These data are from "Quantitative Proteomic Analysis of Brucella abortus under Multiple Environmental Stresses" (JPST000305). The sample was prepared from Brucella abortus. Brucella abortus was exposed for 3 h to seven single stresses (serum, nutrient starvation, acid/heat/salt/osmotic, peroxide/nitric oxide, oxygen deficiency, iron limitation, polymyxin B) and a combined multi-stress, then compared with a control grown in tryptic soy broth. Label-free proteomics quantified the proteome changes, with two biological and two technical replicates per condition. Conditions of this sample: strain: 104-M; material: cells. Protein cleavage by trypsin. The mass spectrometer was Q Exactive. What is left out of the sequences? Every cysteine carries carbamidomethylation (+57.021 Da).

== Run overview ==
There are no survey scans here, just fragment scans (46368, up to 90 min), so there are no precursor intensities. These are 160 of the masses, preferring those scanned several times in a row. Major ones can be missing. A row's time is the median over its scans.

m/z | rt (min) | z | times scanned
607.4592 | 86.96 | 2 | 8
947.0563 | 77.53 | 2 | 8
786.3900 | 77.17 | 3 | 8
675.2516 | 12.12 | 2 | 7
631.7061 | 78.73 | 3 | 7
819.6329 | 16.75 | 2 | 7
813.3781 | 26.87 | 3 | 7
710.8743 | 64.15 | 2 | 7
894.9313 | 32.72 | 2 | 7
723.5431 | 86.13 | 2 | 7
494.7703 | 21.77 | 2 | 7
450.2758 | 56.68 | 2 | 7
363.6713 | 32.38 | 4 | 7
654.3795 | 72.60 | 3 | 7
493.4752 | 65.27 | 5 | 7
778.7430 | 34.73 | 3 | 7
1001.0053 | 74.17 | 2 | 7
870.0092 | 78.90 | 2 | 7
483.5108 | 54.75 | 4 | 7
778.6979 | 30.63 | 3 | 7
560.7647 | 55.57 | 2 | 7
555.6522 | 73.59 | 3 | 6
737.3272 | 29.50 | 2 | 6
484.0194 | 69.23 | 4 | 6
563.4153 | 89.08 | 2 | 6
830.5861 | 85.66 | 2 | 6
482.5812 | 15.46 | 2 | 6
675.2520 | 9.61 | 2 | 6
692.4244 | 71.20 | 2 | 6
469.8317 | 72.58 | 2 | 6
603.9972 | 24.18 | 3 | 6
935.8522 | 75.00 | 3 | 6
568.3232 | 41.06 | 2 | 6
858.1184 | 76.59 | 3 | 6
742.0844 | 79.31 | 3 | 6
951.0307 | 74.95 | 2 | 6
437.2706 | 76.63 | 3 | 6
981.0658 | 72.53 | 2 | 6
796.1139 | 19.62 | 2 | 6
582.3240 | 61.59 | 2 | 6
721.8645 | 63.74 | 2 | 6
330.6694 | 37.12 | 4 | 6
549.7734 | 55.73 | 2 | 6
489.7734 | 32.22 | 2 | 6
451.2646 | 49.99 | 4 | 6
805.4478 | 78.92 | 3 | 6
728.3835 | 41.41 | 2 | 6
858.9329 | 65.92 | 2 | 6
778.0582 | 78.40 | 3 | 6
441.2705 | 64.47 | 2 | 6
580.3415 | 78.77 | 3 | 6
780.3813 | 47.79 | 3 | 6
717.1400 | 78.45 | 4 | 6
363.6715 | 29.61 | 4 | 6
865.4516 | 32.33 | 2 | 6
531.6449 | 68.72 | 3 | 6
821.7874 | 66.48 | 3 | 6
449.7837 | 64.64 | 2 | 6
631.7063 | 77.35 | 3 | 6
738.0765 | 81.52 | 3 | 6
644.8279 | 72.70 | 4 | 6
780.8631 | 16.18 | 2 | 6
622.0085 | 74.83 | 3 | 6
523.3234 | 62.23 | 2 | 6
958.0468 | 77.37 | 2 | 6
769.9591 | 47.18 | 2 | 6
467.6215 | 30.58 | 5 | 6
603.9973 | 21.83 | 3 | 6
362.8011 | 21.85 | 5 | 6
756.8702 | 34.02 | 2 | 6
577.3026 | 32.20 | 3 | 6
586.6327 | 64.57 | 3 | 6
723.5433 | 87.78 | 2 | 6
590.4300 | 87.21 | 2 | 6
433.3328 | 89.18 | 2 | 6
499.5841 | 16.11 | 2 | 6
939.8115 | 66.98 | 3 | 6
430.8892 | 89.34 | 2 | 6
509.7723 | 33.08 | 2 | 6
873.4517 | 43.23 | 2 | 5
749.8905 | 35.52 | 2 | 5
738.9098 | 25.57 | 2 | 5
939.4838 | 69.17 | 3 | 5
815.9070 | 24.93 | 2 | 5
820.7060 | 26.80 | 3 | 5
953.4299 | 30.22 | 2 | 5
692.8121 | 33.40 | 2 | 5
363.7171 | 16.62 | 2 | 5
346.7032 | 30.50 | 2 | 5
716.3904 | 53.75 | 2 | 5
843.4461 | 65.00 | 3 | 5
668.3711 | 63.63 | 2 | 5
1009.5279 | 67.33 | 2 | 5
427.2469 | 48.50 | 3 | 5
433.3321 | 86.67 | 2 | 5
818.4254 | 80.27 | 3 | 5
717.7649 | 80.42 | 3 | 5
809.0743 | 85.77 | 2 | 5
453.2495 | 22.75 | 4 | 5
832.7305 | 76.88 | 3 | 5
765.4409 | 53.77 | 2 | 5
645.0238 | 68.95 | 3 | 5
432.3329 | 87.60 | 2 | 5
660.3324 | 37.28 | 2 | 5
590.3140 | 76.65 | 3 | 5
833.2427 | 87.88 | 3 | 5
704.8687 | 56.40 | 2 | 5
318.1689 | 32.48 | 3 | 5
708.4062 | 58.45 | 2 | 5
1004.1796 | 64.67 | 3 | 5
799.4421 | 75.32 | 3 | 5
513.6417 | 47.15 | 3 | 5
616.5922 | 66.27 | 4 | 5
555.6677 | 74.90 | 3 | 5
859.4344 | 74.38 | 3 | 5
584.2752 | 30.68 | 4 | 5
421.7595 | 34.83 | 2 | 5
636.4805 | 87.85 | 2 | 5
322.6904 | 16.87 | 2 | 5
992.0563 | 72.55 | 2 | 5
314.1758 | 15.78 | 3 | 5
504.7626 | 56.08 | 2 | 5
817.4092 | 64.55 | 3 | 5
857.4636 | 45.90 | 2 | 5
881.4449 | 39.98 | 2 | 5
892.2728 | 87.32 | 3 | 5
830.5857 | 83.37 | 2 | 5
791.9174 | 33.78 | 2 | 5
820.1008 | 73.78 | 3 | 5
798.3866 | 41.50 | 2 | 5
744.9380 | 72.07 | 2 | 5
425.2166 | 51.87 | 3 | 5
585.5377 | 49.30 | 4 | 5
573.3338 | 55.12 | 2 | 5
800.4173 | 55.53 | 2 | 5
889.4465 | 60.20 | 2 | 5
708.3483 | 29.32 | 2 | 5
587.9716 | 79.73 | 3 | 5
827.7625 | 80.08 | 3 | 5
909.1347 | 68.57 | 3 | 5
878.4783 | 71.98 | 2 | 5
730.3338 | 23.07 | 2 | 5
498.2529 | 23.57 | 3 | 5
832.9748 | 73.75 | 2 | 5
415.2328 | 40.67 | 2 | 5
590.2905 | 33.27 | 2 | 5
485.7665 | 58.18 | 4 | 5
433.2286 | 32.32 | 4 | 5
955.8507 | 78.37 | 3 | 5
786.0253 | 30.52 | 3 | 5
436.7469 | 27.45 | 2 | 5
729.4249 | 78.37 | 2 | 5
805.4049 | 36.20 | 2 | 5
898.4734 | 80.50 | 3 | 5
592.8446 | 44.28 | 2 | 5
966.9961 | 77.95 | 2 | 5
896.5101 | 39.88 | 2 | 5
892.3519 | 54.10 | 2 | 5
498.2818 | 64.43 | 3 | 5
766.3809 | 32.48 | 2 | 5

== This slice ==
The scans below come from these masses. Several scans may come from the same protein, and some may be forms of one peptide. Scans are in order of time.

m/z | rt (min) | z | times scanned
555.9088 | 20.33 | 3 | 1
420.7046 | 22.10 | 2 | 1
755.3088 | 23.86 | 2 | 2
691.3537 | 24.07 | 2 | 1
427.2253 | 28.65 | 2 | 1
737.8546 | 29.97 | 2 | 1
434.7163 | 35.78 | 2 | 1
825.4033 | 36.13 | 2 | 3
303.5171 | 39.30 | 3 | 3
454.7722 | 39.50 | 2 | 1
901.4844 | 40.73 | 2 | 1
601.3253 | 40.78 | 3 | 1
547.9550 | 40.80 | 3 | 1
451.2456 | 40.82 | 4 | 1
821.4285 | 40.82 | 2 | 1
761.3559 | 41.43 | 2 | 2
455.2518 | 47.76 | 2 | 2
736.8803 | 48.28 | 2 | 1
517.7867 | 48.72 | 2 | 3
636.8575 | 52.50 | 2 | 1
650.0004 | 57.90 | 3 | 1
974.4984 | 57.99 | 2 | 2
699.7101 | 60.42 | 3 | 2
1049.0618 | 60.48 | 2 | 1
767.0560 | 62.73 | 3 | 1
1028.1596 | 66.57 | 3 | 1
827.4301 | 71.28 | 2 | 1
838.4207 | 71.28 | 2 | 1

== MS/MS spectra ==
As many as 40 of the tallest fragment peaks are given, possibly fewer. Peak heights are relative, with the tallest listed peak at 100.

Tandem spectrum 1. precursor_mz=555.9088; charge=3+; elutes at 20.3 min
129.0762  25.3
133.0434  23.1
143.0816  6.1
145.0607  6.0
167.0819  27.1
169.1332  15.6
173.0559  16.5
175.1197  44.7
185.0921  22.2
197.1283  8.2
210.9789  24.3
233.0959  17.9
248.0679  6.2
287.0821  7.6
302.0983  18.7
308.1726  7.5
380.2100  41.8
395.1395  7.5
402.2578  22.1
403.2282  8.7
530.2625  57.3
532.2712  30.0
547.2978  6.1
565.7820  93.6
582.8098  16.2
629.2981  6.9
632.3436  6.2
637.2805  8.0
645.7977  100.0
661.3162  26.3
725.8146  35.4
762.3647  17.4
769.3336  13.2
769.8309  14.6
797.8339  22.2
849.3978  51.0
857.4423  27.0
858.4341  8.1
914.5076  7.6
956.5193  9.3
Shortlist:
1. AGSCCAGQDIEDARR (prob. 0.99)
Protein: tRNA-specific 2-thiouridylase MnmA (mnmA, Q57BT1)
Fragment matches:
133.0434,immonium C(cam)
145.0607,internal-GS
175.1197,y1
380.2100,y6²⁺
402.2578,y3
530.2625,y9²⁺
565.7820,y10²⁺
629.2981,y5-NH3
637.2805,y11-NH3²⁺
645.7977,y11²⁺
725.8146,y12²⁺
769.3336,y13²⁺
769.8309,y13²⁺ 13C
797.8339,y14²⁺
Likely also present: EMSTEEVER, 2+, precursor 555.24. Ions: y3 403.2282, y4 532.2712, y5 661.3162, y6 762.3647, y7 849.3978

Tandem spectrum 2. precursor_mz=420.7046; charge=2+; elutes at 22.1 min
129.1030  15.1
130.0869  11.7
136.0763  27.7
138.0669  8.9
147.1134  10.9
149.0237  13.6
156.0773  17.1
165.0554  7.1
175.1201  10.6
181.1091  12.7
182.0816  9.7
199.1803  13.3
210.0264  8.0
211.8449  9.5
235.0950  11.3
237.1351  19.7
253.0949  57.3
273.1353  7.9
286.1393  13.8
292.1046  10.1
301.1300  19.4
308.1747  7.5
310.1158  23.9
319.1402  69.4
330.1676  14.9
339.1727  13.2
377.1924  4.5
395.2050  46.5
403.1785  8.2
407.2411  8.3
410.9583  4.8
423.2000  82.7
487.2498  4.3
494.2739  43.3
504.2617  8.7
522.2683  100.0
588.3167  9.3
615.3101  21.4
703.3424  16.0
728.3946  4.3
Shortlist:
1. HDGIVHY (prob. 0.99)
Protein: tRNA-specific 2-thiouridylase MnmA (mnmA, Q57BT1)
Fragment matches:
136.0763,immonium Y
182.0816,y1
237.1351,internal-VH
253.0949,b2
286.1393,internal-DGI
292.1046,b3-H2O
301.1300,y2-H2O
310.1158,b3
319.1402,y2
330.1676,b6²⁺
395.2050,a4
407.2411,internal-GIVH
423.2000,b4
494.2739,a5
504.2617,b5-H2O
522.2683,b5
588.3167,y5
703.3424,y6

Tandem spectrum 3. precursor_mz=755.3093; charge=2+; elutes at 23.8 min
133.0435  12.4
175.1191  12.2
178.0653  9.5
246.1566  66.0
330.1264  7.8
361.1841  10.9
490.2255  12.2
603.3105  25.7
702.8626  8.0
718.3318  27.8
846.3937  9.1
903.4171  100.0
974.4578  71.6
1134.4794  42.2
Shortlist:
1. AGSCCAGQDIEDAR (prob. 0.99)
Protein: tRNA-specific 2-thiouridylase MnmA (mnmA, Q57BT1)
Fragment matches:
133.0435,immonium C(cam)
175.1191,y1
246.1566,y2
361.1841,y3
490.2255,y4
603.3105,y5
718.3318,y6
846.3937,y7
903.4171,y8
974.4578,y9
1134.4794,y10

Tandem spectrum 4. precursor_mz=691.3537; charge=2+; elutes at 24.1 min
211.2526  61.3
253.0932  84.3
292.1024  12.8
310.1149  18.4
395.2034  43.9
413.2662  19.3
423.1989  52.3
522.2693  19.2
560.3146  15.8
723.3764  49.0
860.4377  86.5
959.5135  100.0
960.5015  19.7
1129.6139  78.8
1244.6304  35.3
Compared with scan 2, the neutral mass is about 541.30 Da heavier. Recurring here: that scan's b2, b3, b4 and b5. Moved by the same mass: scan 2's y1 to 723.3764 (y6 here), y2 to 860.4377 (y7 here), y5 to 1129.6139 (y10 here), y6 to 1244.6304 (y11 here).
Shortlist:
1. HDGIVHYTVGQR (prob. 0.99)
Protein: tRNA-specific 2-thiouridylase MnmA (mnmA, Q57BT1)
Fragment matches:
253.0932,b2
292.1024,b3-H2O
310.1149,b3
395.2034,a4
423.1989,b4
522.2693,b5
560.3146,y5
723.3764,y6
860.4377,y7
959.5135,y8
1129.6139,y10
1244.6304,y11

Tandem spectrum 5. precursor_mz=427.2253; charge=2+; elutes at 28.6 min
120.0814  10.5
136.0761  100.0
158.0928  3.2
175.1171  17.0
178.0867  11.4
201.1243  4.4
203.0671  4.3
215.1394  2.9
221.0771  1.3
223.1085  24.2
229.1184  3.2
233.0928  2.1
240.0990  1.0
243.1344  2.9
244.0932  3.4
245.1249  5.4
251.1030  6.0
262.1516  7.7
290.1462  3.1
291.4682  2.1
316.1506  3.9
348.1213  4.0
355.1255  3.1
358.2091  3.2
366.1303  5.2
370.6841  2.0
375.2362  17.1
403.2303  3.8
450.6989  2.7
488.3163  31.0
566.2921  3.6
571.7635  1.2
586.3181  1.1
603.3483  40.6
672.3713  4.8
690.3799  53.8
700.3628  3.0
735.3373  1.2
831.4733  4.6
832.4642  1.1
Shortlist:
1. YSDIISR (prob. 0.99)
Protein: tRNA-specific 2-thiouridylase MnmA (mnmA, Q57BT1)
Fragment matches:
136.0761,immonium Y
158.0928,y1-NH3
175.1171,y1
201.1243,internal-IS
203.0671,internal-SD
223.1085,a2
229.1184,internal-DI
233.0928,b2-H2O
245.1249,y2-NH3
251.1030,b2
262.1516,y2
316.1506,internal-SDI
348.1213,b3-H2O
358.2091,y3-NH3
366.1303,b3
375.2362,y3
488.3163,y4
586.3181,y5-NH3
603.3483,y5
672.3713,y6-H2O
690.3799,y6

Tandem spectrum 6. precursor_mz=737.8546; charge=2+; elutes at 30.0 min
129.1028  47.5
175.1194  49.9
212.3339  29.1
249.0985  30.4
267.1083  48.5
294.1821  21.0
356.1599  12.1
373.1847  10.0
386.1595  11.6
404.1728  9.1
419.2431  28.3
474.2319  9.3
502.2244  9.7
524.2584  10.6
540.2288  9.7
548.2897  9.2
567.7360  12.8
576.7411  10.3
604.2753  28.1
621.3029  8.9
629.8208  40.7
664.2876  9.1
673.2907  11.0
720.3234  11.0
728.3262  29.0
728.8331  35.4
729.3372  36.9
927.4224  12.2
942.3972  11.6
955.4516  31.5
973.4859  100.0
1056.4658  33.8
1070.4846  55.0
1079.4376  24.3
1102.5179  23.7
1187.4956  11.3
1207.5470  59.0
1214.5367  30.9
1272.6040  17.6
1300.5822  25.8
Shortlist:
1. SEREPQAEEMLR (prob. 0.99)
Protein: tRNA-specific 2-thiouridylase MnmA (mnmA, Q57BT1)
Fragment matches:
175.1194,y1
356.1599,b3-NH3
373.1847,b3
419.2431,y3
474.2319,a4
502.2244,b4
548.2897,y4
621.3029,y10-NH3²⁺
629.8208,y10²⁺
728.8331,p-H2O²⁺
729.3372,p-NH3²⁺
927.4224,b8
955.4516,y8-H2O
973.4859,y8
1056.4658,b9
1102.5179,y9
1187.4956,b10
1300.5822,b11

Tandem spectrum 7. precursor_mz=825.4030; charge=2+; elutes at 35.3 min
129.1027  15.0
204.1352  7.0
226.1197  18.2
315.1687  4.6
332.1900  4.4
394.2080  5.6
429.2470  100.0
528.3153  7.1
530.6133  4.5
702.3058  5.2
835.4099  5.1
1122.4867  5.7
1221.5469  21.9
Shortlist:
1. KQDSQDICFVPQGK (prob. 0.90)
Protein: tRNA-specific 2-thiouridylase MnmA (mnmA, Q57BT1)
Fragment matches:
129.1027,y1-H2O
204.1352,y2
226.1197,internal-PQ
315.1687,y3-NH3
332.1900,y3
429.2470,y4
528.3153,y5
702.3058,b6
835.4099,y7
1122.4867,b9
1221.5469,b10

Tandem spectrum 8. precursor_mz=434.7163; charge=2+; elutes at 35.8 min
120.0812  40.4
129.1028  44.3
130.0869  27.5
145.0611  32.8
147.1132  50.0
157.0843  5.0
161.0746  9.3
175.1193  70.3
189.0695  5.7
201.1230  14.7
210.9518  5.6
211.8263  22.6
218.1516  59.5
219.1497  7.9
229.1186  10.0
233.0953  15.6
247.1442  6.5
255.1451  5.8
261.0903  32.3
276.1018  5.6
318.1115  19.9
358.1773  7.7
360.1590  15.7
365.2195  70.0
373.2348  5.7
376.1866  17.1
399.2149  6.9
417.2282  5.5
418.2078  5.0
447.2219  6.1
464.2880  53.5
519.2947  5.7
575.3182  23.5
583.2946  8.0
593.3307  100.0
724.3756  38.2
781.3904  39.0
Shortlist:
1. SGMEVFAK (prob. 0.99)
Protein: tRNA-specific 2-thiouridylase MnmA (mnmA, Q57BT1)
Fragment matches:
120.0812,immonium F
129.1028,y1-H2O
130.0869,y1-NH3
145.0611,b2
147.1132,y1
161.0746,internal-GM-CO
189.0695,internal-GM
201.1230,y2-NH3
218.1516,y2
219.1497,internal-VF-CO
229.1186,internal-EV
233.0953,internal-ME-CO
247.1442,internal-VF
261.0903,internal-ME
276.1018,b3
318.1115,internal-GME
358.1773,internal-EVF-H2O
360.1590,internal-MEV
365.2195,y3
376.1866,internal-EVF
447.2219,internal-EVFA
464.2880,y4
575.3182,y5-H2O
593.3307,y5
724.3756,y6
781.3904,y7

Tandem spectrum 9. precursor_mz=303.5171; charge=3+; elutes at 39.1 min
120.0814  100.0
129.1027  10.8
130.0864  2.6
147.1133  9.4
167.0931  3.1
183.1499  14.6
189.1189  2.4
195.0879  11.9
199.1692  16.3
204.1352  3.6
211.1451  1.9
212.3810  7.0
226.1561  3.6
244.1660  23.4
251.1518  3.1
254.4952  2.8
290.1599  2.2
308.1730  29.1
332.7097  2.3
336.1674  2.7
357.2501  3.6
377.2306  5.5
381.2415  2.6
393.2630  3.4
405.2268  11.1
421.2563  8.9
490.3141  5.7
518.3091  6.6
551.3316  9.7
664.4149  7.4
Shortlist:
1. FPLGHLPK (prob. 0.99)
Protein: tRNA-specific 2-thiouridylase MnmA (mnmA, Q57BT1)
Fragment matches:
120.0814,immonium F
129.1027,y1-H2O
130.0864,y1-NH3
147.1133,y1
167.0931,internal-GH-CO
183.1499,internal-PL-CO
195.0879,internal-GH
211.1451,internal-PL
226.1561,y2-H2O
244.1660,y2
251.1518,internal-HL
254.4952,y7³⁺
308.1730,internal-LGH
332.7097,y6²⁺
357.2501,y3
381.2415,y7²⁺
405.2268,internal-PLGH
421.2563,internal-LGHL
518.3091,internal-PLGHL
551.3316,y5
664.4149,y6

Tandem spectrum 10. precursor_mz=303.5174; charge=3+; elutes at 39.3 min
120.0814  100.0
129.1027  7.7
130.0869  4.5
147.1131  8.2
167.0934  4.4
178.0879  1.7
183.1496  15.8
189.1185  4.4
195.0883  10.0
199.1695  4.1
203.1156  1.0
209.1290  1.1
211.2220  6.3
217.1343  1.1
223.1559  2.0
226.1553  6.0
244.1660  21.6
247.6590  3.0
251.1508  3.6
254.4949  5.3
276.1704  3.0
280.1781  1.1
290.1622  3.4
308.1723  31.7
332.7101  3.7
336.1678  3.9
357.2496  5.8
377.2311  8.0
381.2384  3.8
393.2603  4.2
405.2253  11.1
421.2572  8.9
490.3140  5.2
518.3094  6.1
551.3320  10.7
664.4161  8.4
The same precursor as scan 9 and at about the same time. Shared peaks include scan 9's y1, y2, y3, y5, y6, y6²⁺, y7²⁺ and y7³⁺.
Shortlist:
1. FPLGHLPK (prob. 0.99)
Protein: tRNA-specific 2-thiouridylase MnmA (mnmA, Q57BT1)
Fragment matches:
120.0814,immonium F
129.1027,y1-H2O
130.0869,y1-NH3
147.1131,y1
167.0934,internal-GH-CO
195.0883,internal-GH
217.1343,a2
223.1559,internal-HL-CO
226.1553,y2-H2O
244.1660,y2
247.6590,y4²⁺
251.1508,internal-HL
254.4949,y7³⁺
276.1704,y5²⁺
308.1723,internal-LGH
332.7101,y6²⁺
357.2496,y3
381.2384,y7²⁺
405.2253,internal-PLGH
421.2572,internal-LGHL
518.3094,internal-PLGHL
551.3320,y5
664.4161,y6

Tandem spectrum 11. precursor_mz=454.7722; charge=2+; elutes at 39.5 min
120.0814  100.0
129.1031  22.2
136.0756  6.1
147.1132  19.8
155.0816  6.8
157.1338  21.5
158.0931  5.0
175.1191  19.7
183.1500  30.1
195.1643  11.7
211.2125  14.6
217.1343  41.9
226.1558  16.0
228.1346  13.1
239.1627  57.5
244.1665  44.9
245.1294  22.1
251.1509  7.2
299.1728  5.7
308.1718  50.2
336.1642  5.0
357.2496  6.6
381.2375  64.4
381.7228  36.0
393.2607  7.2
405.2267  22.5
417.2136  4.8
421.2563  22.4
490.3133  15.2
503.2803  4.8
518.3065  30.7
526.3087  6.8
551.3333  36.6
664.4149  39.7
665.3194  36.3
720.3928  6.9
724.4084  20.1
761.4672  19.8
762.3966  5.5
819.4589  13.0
Same neutral mass as scan 9, in a different charge state and at about the same time. Recurring here: that scan's y1, y2, y3, y5, y6 and y7²⁺.
Shortlist:
1. FPLGHLPK (prob. 0.99)
Protein: tRNA-specific 2-thiouridylase MnmA (mnmA, Q57BT1)
Fragment matches:
120.0814,immonium F
129.1031,y1-H2O
147.1132,y1
217.1343,a2
226.1558,y2-H2O
244.1665,y2
245.1294,b2
251.1509,internal-HL
308.1718,internal-LGH
357.2496,y3
381.2375,y7²⁺
381.7228,b7²⁺
405.2267,internal-PLGH
421.2563,internal-LGHL
518.3065,internal-PLGHL
551.3333,y5
664.4149,y6
761.4672,y7

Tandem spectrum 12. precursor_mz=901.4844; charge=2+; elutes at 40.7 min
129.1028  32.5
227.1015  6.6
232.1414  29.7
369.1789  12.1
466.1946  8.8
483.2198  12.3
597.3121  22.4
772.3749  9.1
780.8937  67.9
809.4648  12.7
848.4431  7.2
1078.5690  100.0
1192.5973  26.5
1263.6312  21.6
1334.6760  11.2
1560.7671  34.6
Shortlist:
1. LKPEAANPGDIVHIDGR (prob. 0.99)
Protein: tRNA-specific 2-thiouridylase MnmA (mnmA, Q57BT1)
Fragment matches:
227.1015,internal-PE
232.1414,y2
369.1789,internal-PEAA
483.2198,internal-PEAAN
597.3121,y5
772.3749,y15-NH3²⁺
780.8937,y15²⁺
809.4648,y7
1078.5690,y10
1192.5973,y11
1263.6312,y12
1334.6760,y13
1560.7671,y15

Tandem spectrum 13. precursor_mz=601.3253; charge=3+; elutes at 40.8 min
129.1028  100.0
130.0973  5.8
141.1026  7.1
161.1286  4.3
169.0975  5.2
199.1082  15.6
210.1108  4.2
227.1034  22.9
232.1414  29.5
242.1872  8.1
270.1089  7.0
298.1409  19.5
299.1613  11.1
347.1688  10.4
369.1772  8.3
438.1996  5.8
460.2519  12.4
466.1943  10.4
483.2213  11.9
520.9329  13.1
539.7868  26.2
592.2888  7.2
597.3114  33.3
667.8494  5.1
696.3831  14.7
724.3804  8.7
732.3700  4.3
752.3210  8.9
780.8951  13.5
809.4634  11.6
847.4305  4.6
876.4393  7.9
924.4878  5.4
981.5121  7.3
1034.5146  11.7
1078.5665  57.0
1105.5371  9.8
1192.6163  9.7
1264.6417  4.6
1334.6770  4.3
The same neutral mass as scan 12, in a different charge state and at about the same time. Shared peaks include that scan's y2, y5, y7, y10, y11, y13 and y15²⁺.
Shortlist:
1. LKPEAANPGDIVHIDGR (prob. 0.99)
Protein: tRNA-specific 2-thiouridylase MnmA (mnmA, Q57BT1)
Fragment matches:
199.1082,internal-PE-CO
227.1034,internal-PE
232.1414,y2
242.1872,b2
270.1089,internal-PGD
298.1409,internal-PEA
299.1613,y5²⁺
347.1688,y3
369.1772,internal-PEAA
460.2519,y4
483.2213,internal-PEAAN
520.9329,y15³⁺
539.7868,y10²⁺
597.3114,y5
667.8494,y13²⁺
696.3831,y6
732.3700,y14²⁺
780.8951,y15²⁺
809.4634,y7
924.4878,y8
981.5121,y9
1078.5665,y10
1192.6163,y11
1334.6770,y13

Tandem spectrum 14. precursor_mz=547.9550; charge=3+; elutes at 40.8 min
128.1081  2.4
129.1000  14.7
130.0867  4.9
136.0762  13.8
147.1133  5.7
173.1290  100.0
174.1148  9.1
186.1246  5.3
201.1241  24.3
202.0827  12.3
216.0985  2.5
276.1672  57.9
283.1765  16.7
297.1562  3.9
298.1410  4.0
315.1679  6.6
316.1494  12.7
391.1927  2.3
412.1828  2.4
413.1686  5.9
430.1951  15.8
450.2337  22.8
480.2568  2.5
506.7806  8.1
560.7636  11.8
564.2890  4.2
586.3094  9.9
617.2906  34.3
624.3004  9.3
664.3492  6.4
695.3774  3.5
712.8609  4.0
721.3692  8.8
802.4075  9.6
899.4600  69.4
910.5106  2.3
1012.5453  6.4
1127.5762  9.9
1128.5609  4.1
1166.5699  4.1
Shortlist:
1. SLNSLDLPGKPEDTR (prob. 0.99)
Protein: tRNA-specific 2-thiouridylase MnmA (mnmA, Q57BT1)
Fragment matches:
173.1290,a2
186.1246,internal-GK
201.1241,b2
202.0827,internal-NS
276.1672,y2
283.1765,internal-PGK
297.1562,b3-H2O
298.1410,b3-NH3
315.1679,b3
316.1494,internal-SLD
391.1927,y3
430.1951,internal-NSLD
450.2337,y8²⁺
506.7806,y9²⁺
564.2890,y10²⁺
617.2906,y5
624.3004,internal-PGKPED
664.3492,y12²⁺
712.8609,y13-NH3²⁺
721.3692,y13²⁺
802.4075,y7
899.4600,y8
1012.5453,y9
1127.5762,y10

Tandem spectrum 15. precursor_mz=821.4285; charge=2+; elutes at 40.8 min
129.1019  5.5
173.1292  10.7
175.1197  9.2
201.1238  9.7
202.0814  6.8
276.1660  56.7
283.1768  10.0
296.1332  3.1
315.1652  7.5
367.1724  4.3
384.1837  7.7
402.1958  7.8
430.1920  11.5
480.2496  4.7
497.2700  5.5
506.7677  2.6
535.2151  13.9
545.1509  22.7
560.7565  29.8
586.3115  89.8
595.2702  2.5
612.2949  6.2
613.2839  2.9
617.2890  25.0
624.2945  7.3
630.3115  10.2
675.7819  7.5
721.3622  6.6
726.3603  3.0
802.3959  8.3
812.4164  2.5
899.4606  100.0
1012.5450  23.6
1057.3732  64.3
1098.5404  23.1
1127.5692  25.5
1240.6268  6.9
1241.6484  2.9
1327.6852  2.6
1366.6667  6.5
Same neutral mass as scan 14, at another charge and at about the same time. Recurring here: scan 14's y2, y5, y7, y8, y9, y9²⁺, y10 and y13²⁺.
Shortlist:
1. SLNSLDLPGKPEDTR (prob. 0.99)
Protein: tRNA-specific 2-thiouridylase MnmA (mnmA, Q57BT1)
Fragment matches:
173.1292,a2
175.1197,y1
201.1238,b2
202.0814,internal-NS
276.1660,y2
283.1768,internal-PGK
315.1652,b3
384.1837,b4-H2O
402.1958,b4
430.1920,internal-NSLD
497.2700,b5-H2O
506.7677,y9²⁺
612.2949,b6-H2O
613.2839,b6-NH3
617.2890,y5
624.2945,internal-PGKPED
630.3115,b6
721.3622,y13²⁺
726.3603,b7-NH3
802.3959,y7
812.4164,p-H2O²⁺
899.4606,y8
1012.5450,y9
1127.5692,y10
1327.6852,y12
1366.6667,b13

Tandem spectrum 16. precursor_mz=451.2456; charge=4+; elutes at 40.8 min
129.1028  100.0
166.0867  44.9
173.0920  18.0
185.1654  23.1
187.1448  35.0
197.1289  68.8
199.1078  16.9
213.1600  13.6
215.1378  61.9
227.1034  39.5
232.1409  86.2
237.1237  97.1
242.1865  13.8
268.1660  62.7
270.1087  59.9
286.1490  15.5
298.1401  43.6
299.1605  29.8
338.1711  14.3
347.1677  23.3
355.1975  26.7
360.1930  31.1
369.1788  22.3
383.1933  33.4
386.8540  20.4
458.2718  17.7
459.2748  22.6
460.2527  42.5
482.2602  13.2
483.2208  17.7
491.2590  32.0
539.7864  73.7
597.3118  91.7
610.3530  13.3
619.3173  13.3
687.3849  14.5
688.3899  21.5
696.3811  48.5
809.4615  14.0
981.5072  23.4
Same neutral mass as scan 13, at another charge and at about the same time. The peaks in common include scan 13's y3, y4, y5, y5²⁺, y6, y7, y9 and y10²⁺.
Shortlist:
1. LKPEAANPGDIVHIDGR (prob. 0.99)
Protein: tRNA-specific 2-thiouridylase MnmA (mnmA, Q57BT1)
Fragment matches:
232.1409,y2
242.1865,b2
270.1087,internal-PGD
298.1401,internal-PEA
299.1605,y5²⁺
347.1677,y3
355.1975,internal-KPE
360.1930,y10³⁺
369.1788,internal-PEAA
383.1933,internal-PGDI
460.2527,y4
482.2602,y9-H2O²⁺
483.2208,internal-PEAAN
491.2590,y9²⁺
539.7864,y10²⁺
597.3118,y5
610.3530,b6
619.3173,internal-PGDIVH
696.3811,y6
809.4615,y7
981.5072,y9

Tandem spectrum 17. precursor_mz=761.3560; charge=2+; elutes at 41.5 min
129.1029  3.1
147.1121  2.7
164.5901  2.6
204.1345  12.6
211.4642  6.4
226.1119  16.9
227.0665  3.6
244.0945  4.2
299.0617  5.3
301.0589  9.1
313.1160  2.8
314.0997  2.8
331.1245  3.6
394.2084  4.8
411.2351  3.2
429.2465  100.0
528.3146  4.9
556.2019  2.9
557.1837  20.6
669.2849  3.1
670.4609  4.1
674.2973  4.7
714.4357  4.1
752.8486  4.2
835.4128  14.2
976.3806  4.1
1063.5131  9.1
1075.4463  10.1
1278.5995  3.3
Compared with scan 7, the neutral mass is about 128.09 Da lighter. The peaks in common include that scan's y2, y4, y5 and y7.
Shortlist:
1. QDSQDICFVPQGK (prob. 0.99)
Protein: tRNA-specific 2-thiouridylase MnmA (mnmA, Q57BT1)
Fragment matches:
129.1029,y1-H2O
147.1121,y1
204.1345,y2
227.0665,b2-NH3
244.0945,b2
313.1160,b3-H2O
314.0997,b3-NH3
331.1245,b3
411.2351,y4-H2O
429.2465,y4
528.3146,y5
556.2019,b5-H2O
557.1837,b5-NH3
669.2849,b6-H2O
752.8486,p-NH3²⁺
835.4128,y7
976.3806,b8-H2O
1063.5131,y9
1075.4463,b9-H2O
1278.5995,y11

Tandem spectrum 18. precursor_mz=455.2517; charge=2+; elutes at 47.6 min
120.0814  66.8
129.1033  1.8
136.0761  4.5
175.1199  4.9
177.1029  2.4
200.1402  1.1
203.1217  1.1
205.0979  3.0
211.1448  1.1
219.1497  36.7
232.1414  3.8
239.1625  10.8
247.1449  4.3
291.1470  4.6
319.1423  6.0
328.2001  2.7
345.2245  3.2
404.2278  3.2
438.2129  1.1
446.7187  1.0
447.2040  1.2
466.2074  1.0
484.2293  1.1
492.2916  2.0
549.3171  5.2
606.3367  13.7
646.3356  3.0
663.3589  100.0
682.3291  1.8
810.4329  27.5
Shortlist:
1. VFGGGFIGR (prob. 0.99)
Protein: tRNA-specific 2-thiouridylase MnmA (mnmA, Q57BT1)
Fragment matches:
120.0814,immonium F
175.1199,y1
177.1029,internal-FG-CO
205.0979,internal-FG
219.1497,a2
232.1414,y2
247.1449,b2
319.1423,internal-FGGG
328.2001,y3-NH3
345.2245,y3
492.2916,y4
549.3171,y5
606.3367,y6
646.3356,y7-NH3
663.3589,y7
810.4329,y8

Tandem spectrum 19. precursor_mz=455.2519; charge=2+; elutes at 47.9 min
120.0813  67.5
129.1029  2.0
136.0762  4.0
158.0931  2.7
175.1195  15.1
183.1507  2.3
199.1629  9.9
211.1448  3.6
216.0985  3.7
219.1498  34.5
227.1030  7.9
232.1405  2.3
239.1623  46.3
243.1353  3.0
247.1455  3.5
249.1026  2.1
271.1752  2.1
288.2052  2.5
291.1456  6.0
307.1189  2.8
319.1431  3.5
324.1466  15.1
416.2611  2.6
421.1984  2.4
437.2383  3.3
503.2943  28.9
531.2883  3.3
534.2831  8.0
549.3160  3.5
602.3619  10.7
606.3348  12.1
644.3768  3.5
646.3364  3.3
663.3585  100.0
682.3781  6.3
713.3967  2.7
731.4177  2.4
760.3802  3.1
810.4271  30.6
The same precursor as scan 18 and at about the same time. The peaks in common include that scan's b2, y1, y2, y5, y6, y7 and y8.
Shortlist:
1. VFGGGFIGR (prob. 0.99)
Protein: tRNA-specific 2-thiouridylase MnmA (mnmA, Q57BT1)
Fragment matches:
120.0813,immonium F
158.0931,y1-NH3
175.1195,y1
219.1498,a2
232.1405,y2
247.1455,b2
319.1431,internal-FGGG
549.3160,y5
606.3348,y6
646.3364,y7-NH3
663.3585,y7
810.4271,y8
Likely also present: WHPLPEVSQLR, 3+, precursor 454.58. Ions: y2 288.2052, b2 324.1466, y3 416.2611, b3 421.1984, y4 503.2943, b4 534.2831, y5 602.3619, b6 760.3802

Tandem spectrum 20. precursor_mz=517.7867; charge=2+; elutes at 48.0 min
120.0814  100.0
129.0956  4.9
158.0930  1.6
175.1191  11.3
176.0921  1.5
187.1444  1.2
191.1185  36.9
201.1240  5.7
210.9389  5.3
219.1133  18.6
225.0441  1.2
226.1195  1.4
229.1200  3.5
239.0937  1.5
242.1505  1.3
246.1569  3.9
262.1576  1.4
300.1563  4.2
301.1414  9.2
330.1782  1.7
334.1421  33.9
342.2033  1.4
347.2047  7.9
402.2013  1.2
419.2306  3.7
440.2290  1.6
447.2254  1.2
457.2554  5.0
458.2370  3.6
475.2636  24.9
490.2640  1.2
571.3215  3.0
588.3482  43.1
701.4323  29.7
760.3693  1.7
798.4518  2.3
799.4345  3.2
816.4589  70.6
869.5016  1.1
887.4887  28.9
Shortlist:
1. FADLLQTAR (prob. 0.99)
Protein: tRNA-specific 2-thiouridylase MnmA (mnmA, Q57BT1)
Fragment matches:
120.0814,immonium F
158.0930,y1-NH3
175.1191,y1
191.1185,a2
201.1240,internal-DL-CO
219.1133,b2
229.1200,internal-DL
242.1505,internal-LQ
246.1569,y2
300.1563,internal-ADL
330.1782,y3-NH3
334.1421,b3
342.2033,internal-DLL
347.2047,y3
419.2306,a4
447.2254,b4
457.2554,y4-H2O
458.2370,y4-NH3
475.2636,y4
571.3215,y5-NH3
588.3482,y5
701.4323,y6
798.4518,y7-H2O
799.4345,y7-NH3
816.4589,y7
887.4887,y8

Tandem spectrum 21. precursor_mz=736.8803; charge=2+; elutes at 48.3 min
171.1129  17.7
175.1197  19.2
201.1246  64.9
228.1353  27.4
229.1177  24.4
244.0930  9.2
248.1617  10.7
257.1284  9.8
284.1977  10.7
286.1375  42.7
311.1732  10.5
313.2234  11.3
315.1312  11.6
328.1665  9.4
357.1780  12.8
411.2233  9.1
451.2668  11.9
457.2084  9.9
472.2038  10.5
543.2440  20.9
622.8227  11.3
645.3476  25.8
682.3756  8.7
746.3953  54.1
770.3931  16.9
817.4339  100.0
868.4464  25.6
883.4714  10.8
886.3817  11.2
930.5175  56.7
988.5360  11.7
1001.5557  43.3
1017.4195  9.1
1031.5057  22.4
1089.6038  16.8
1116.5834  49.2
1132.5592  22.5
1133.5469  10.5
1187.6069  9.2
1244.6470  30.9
Shortlist:
1. DLGADALATGHYIR (prob. 0.99)
Protein: tRNA-specific 2-thiouridylase MnmA (mnmA, Q57BT1)
Fragment matches:
171.1129,internal-LG
175.1197,y1
201.1246,a2
229.1177,b2
244.0930,internal-GAD
286.1375,b3
315.1312,internal-GADA
357.1780,b4
451.2668,y3
472.2038,b5
543.2440,b6
622.8227,y12²⁺
645.3476,y5
746.3953,y6
817.4339,y7
930.5175,y8
1001.5557,y9
1116.5834,y10
1187.6069,y11
1244.6470,y12

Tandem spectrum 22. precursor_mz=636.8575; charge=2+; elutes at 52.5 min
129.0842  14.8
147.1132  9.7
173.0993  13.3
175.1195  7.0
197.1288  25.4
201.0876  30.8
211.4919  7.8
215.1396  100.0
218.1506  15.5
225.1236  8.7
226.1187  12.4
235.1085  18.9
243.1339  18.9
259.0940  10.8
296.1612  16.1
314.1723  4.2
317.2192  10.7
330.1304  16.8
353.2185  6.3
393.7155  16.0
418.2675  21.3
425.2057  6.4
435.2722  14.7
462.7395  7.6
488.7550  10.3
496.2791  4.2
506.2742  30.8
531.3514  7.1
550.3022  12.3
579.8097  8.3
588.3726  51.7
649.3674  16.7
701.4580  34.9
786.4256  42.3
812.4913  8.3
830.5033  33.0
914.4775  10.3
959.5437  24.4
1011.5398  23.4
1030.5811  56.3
Shortlist:
1. EIAEELGLTVAK (prob. 0.99)
Protein: tRNA-specific 2-thiouridylase MnmA (mnmA, Q57BT1)
Fragment matches:
147.1132,y1
201.0876,internal-AE
215.1396,a2
218.1506,y2
225.1236,b2-H2O
243.1339,b2
259.0940,internal-EE
296.1612,b3-H2O
314.1723,b3
317.2192,y3
330.1304,internal-AEE
418.2675,y4
425.2057,b4-H2O
531.3514,y5
588.3726,y6
701.4580,y7
812.4913,y8-H2O
830.5033,y8
959.5437,y9
1030.5811,y10
Likely also present: DFPQHVDFLR, 2+, precursor 637.32. Ions: y1 175.1195, y3 435.2722, y4 550.3022, y5 649.3674, y6 786.4256, y8 1011.5398

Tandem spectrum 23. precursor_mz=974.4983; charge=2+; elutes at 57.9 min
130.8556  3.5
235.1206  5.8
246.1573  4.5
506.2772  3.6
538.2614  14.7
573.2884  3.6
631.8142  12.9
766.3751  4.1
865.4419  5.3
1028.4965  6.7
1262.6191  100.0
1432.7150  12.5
Shortlist:
1. VSESLGIPHYVLDYEAR (prob. 0.99)
Protein: tRNA-specific 2-thiouridylase MnmA (mnmA, Q57BT1)
Fragment matches:
235.1206,internal-PH
246.1573,y2
538.2614,y4
573.2884,b6
631.8142,y10²⁺
766.3751,y6
865.4419,y7
1028.4965,y8
1262.6191,y10
1432.7150,y12

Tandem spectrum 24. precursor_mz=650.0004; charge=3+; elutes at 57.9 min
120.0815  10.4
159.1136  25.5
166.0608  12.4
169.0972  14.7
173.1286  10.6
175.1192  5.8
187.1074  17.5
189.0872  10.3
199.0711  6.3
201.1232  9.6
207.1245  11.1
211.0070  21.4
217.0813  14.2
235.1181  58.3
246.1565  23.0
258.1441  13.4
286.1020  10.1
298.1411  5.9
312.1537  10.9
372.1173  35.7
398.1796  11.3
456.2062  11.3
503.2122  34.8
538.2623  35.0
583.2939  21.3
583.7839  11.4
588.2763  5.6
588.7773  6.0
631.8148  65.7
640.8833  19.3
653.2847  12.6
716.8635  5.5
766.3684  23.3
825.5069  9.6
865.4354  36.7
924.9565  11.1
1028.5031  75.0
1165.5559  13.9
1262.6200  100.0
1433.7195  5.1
Same neutral mass as scan 23, in a different charge state and at about the same time. Shared peaks include scan 23's y2, y4, y6, y7, y8, y10 and y10²⁺.
Shortlist:
1. VSESLGIPHYVLDYEAR (prob. 0.99)
Protein: tRNA-specific 2-thiouridylase MnmA (mnmA, Q57BT1)
Fragment matches:
159.1136,a2
169.0972,b2-H2O
173.1286,internal-SL-CO
175.1192,y1
187.1074,b2
189.0872,internal-SE-CO
199.0711,internal-SE-H2O
201.1232,internal-SL
207.1245,internal-PH-CO
217.0813,internal-SE
235.1181,internal-PH
246.1565,y2
258.1441,internal-SLG
298.1411,b3-H2O
398.1796,internal-PHY
538.2623,y4
583.2939,y9²⁺
631.8148,y10²⁺
653.2847,y5
716.8635,y12²⁺
766.3684,y6
865.4354,y7
924.9565,y16²⁺
1028.5031,y8
1165.5559,y9
1262.6200,y10

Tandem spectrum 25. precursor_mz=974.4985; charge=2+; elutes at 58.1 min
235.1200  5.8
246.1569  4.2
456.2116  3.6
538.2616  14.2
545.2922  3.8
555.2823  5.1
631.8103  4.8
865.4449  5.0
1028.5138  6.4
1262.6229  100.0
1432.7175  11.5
The same precursor as scan 23 and at about the same time. Recurring here: scan 23's y2, y4, y7, y8, y10, y10²⁺ and y12.
Shortlist:
1. VSESLGIPHYVLDYEAR (prob. 0.90)
Protein: tRNA-specific 2-thiouridylase MnmA (mnmA, Q57BT1)
Fragment matches:
235.1200,internal-PH
246.1569,y2
538.2616,y4
555.2823,b6-H2O
631.8103,y10²⁺
865.4449,y7
1028.5138,y8
1262.6229,y10
1432.7175,y12

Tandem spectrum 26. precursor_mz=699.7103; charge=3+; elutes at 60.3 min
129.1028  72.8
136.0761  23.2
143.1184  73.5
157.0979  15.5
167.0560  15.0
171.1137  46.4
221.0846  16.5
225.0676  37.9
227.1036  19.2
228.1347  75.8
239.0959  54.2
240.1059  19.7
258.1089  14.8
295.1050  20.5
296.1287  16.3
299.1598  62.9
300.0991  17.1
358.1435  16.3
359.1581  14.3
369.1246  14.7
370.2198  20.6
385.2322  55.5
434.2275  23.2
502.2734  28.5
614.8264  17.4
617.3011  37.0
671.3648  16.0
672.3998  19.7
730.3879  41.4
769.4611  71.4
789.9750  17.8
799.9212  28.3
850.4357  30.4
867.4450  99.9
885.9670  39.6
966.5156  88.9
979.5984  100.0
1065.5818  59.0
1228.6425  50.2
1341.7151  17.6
Shortlist:
1. GIGVATGEALYVVHLDAANAR (prob. 0.99)
Protein: tRNA-specific 2-thiouridylase MnmA (mnmA, Q57BT1)
Fragment matches:
129.1028,internal-GV-CO
136.0761,immonium Y
143.1184,a2
157.0979,internal-GV
171.1137,b2
228.1347,b3
258.1089,internal-GEA
359.1581,internal-ATGE
434.2275,y8²⁺
502.2734,y5
614.8264,y11²⁺
617.3011,y6
671.3648,y12²⁺
730.3879,y7
799.9212,y15²⁺
850.4357,y16²⁺
867.4450,y8
885.9670,y17²⁺
966.5156,y9
1065.5818,y10
1228.6425,y11
1341.7151,y12

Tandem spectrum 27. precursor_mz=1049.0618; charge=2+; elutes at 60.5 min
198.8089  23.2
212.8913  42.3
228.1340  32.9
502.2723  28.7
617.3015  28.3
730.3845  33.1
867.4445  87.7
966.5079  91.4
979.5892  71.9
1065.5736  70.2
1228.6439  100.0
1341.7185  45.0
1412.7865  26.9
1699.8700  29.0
Same neutral mass as scan 26, at another charge and at about the same time. The peaks in common include that scan's y5, y6, y7, y8, y9, y10, y11 and y12.
Shortlist:
1. GIGVATGEALYVVHLDAANAR (prob. 0.99)
Protein: tRNA-specific 2-thiouridylase MnmA (mnmA, Q57BT1)
Fragment matches:
228.1340,b3
502.2723,y5
617.3015,y6
730.3845,y7
867.4445,y8
966.5079,y9
1065.5736,y10
1228.6439,y11
1341.7185,y12
1412.7865,y13
1699.8700,y16

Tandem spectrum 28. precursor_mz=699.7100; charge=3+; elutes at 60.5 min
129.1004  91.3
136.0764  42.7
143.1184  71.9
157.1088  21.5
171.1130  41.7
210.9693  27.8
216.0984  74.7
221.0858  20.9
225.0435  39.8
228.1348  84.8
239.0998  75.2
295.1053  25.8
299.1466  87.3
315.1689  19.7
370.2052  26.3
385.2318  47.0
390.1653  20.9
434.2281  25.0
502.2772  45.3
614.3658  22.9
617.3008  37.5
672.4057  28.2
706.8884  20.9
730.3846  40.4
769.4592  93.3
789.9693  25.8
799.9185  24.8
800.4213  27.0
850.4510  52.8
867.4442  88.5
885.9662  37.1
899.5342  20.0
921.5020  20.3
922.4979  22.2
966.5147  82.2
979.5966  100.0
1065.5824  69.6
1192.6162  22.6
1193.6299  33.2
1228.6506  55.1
Same neutral mass as scan 27, at another charge and at about the same time. Shared peaks include scan 27's b3, y5, y6, y7, y8, y9, y10 and y11.
Shortlist:
1. GIGVATGEALYVVHLDAANAR (prob. 0.99)
Protein: tRNA-specific 2-thiouridylase MnmA (mnmA, Q57BT1)
Fragment matches:
136.0764,immonium Y
143.1184,a2
157.1088,y1-H2O
171.1130,b2
228.1348,b3
434.2281,y8²⁺
502.2772,y5
617.3008,y6
706.8884,y13²⁺
730.3846,y7
799.9185,y15²⁺
800.4213,y15²⁺ 13C
850.4510,y16²⁺
867.4442,y8
885.9662,y17²⁺
966.5147,y9
1065.5824,y10
1228.6506,y11
Likely also present: YPEMPVFQKPIPPSVLTR, 3+, precursor 700.39. Ions: b3 390.1653, y6 672.4057, y7 769.4592, y9 979.5966

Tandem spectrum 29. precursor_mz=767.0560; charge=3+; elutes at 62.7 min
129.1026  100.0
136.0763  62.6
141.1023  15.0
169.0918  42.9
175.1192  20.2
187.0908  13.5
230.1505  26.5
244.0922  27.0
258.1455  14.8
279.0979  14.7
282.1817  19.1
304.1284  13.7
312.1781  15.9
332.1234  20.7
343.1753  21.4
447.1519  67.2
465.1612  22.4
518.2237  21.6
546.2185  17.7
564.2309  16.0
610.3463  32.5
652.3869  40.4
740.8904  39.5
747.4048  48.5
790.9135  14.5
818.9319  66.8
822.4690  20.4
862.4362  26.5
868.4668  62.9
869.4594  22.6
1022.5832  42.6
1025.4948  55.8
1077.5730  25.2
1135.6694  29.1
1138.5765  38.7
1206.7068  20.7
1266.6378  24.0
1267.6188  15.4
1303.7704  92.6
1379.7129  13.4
Shortlist:
1. EGYDVVGVTLQLYDHGAAVHR (prob. 0.99)
Protein: tRNA-specific 2-thiouridylase MnmA (mnmA, Q57BT1)
Fragment matches:
136.0763,immonium Y
175.1192,y1
258.1455,internal-GVT
279.0979,internal-YD
312.1781,y2
332.1234,b3-H2O
447.1519,b4-H2O
465.1612,b4
546.2185,b5-H2O
564.2309,b5
610.3463,y6
740.8904,y13²⁺
747.4048,y7
818.9319,y15²⁺
862.4362,y8
868.4668,y16²⁺
1025.4948,y9
1138.5765,y10
1266.6378,y11
1379.7129,y12
Likely also present: TKPALSLSLFQSLK, 2+, precursor 766.96. Ions: b2 230.1505, y7 822.4690, y9 1022.5832, y10 1135.6694, y11 1206.7068, y12 1303.7704

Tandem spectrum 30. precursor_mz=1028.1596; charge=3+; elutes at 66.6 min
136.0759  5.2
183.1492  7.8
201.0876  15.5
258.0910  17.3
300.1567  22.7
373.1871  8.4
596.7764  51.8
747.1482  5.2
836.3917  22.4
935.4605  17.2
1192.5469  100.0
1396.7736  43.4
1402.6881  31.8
Shortlist:
1. EAVIDPFANSYVSGETPIPCVSCNQTVK (prob. 0.60)
Protein: tRNA-specific 2-thiouridylase MnmA (mnmA, Q57BT1), if the peptide is right
Fragment matches:
136.0759,immonium Y
201.0876,b2
258.0910,internal-PC
300.1567,b3
596.7764,y10²⁺
836.3917,y7
935.4605,y8
1192.5469,y10
1402.6881,y12

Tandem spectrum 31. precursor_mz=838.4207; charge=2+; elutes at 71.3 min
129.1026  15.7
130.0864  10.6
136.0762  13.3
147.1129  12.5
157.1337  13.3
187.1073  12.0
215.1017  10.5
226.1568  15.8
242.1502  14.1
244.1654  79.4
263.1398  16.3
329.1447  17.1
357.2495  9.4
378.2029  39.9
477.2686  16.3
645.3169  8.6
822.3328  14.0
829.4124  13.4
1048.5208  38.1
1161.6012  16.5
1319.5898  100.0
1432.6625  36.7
Shortlist:
1. DVNWLGDTPIADLPK + a sodium ion in place of a proton (+21.982 Da) (site open) (prob. 0.90)
Protein: tRNA-specific 2-thiouridylase MnmA (mnmA, Q57BT1)
Fragment matches:
129.1026,y1-H2O
130.0864,y1-NH3
147.1129,y1
187.1073,a2
215.1017,b2
244.1654,y2
329.1447,b3
357.2495,y3
822.3328,b7
829.4124,p-H2O²⁺
1048.5208,y10
1161.6012,y11
1319.5898,b12
1432.6625,b13

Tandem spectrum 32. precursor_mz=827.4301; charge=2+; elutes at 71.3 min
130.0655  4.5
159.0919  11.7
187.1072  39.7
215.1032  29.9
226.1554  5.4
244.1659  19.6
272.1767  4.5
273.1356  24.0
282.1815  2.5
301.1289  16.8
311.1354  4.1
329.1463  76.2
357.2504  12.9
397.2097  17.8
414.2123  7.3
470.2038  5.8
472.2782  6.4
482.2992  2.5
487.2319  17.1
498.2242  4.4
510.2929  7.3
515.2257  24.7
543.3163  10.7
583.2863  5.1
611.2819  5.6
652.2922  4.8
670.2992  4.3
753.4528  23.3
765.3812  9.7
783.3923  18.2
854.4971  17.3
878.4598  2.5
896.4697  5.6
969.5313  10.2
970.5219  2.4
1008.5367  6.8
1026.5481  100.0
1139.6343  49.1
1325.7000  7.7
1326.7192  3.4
Compared with scan 31, the neutral mass is about 21.98 Da lighter. Shared peaks include that scan's b2, b3, y2 and y3. Moved by the same mass: scan 31's y10 to 1026.5481, y11 to 1139.6343.
Shortlist:
1. DVNWLGDTPIADLPK (prob. 0.99)
Protein: tRNA-specific 2-thiouridylase MnmA (mnmA, Q57BT1)
Fragment matches:
159.0919,immonium W
187.1072,a2
215.1032,b2
226.1554,y2-H2O
244.1659,y2
273.1356,internal-NW-CO
282.1815,internal-PIA
301.1289,internal-NW
311.1354,b3-H2O
329.1463,b3
357.2504,y3
397.2097,internal-PIAD
414.2123,internal-NWL
472.2782,y4
487.2319,a4
510.2929,internal-PIADL
515.2257,b4
543.3163,y5
611.2819,b5-NH3
753.4528,y7
854.4971,y8
969.5313,y9
1008.5367,y10-H2O
1026.5481,y10
1139.6343,y11

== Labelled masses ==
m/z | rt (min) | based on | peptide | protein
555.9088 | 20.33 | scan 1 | AGSCCAGQDIEDARR | mnmA
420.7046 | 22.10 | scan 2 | HDGIVHY | mnmA
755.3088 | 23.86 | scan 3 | AGSCCAGQDIEDAR | mnmA
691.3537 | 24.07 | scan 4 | HDGIVHYTVGQR | mnmA
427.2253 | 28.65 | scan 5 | YSDIISR | mnmA
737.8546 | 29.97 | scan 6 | SEREPQAEEMLR | mnmA
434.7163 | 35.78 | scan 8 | SGMEVFAK | mnmA
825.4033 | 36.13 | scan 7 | KQDSQDICFVPQGK | mnmA
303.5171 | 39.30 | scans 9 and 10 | FPLGHLPK | mnmA
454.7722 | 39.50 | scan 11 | FPLGHLPK | mnmA
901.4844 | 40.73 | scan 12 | LKPEAANPGDIVHIDGR | mnmA
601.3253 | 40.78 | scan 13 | LKPEAANPGDIVHIDGR | mnmA
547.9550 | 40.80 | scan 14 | SLNSLDLPGKPEDTR | mnmA
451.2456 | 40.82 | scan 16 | LKPEAANPGDIVHIDGR | mnmA
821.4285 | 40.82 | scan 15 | SLNSLDLPGKPEDTR | mnmA
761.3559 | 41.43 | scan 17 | QDSQDICFVPQGK | mnmA
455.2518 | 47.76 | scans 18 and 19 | VFGGGFIGR | mnmA
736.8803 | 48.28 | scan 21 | DLGADALATGHYIR | mnmA
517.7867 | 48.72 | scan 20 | FADLLQTAR | mnmA
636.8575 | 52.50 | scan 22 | EIAEELGLTVAK | mnmA
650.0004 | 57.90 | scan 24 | VSESLGIPHYVLDYEAR | mnmA
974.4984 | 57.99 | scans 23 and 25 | VSESLGIPHYVLDYEAR | mnmA
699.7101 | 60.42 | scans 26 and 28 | GIGVATGEALYVVHLDAANAR | mnmA
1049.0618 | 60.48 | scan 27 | GIGVATGEALYVVHLDAANAR | mnmA
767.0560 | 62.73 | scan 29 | EGYDVVGVTLQLYDHGAAVHR | mnmA
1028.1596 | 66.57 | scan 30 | EAVIDPFANSYVSGETPIPCVSCNQTVK (uncertain) | mnmA, if the peptide is right
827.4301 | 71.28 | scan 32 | DVNWLGDTPIADLPK | mnmA
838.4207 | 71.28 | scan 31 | DVNWLGDTPIADLPK + a sodium ion in place of a proton (+21.982 Da) (site open) | mnmA

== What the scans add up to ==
- Scans 1, 2, 3, 4, 5, 6, 7, 8, 9, 10, 11, 12, 13, 14, 15, 16, 17, 18, 19, 20, 21, 22, 23, 24, 25, 26, 27, 28, 29, 31 and 32: 20 peptides of tRNA-specific 2-thiouridylase MnmA (mnmA, Q57BT1). These scans cover residues 2-16, 37-89, 120-142, 179-186, 191-240, 245-256, 258-278, 296-318 and 366-386 of its 398 residues. Scan 30 may belong here too.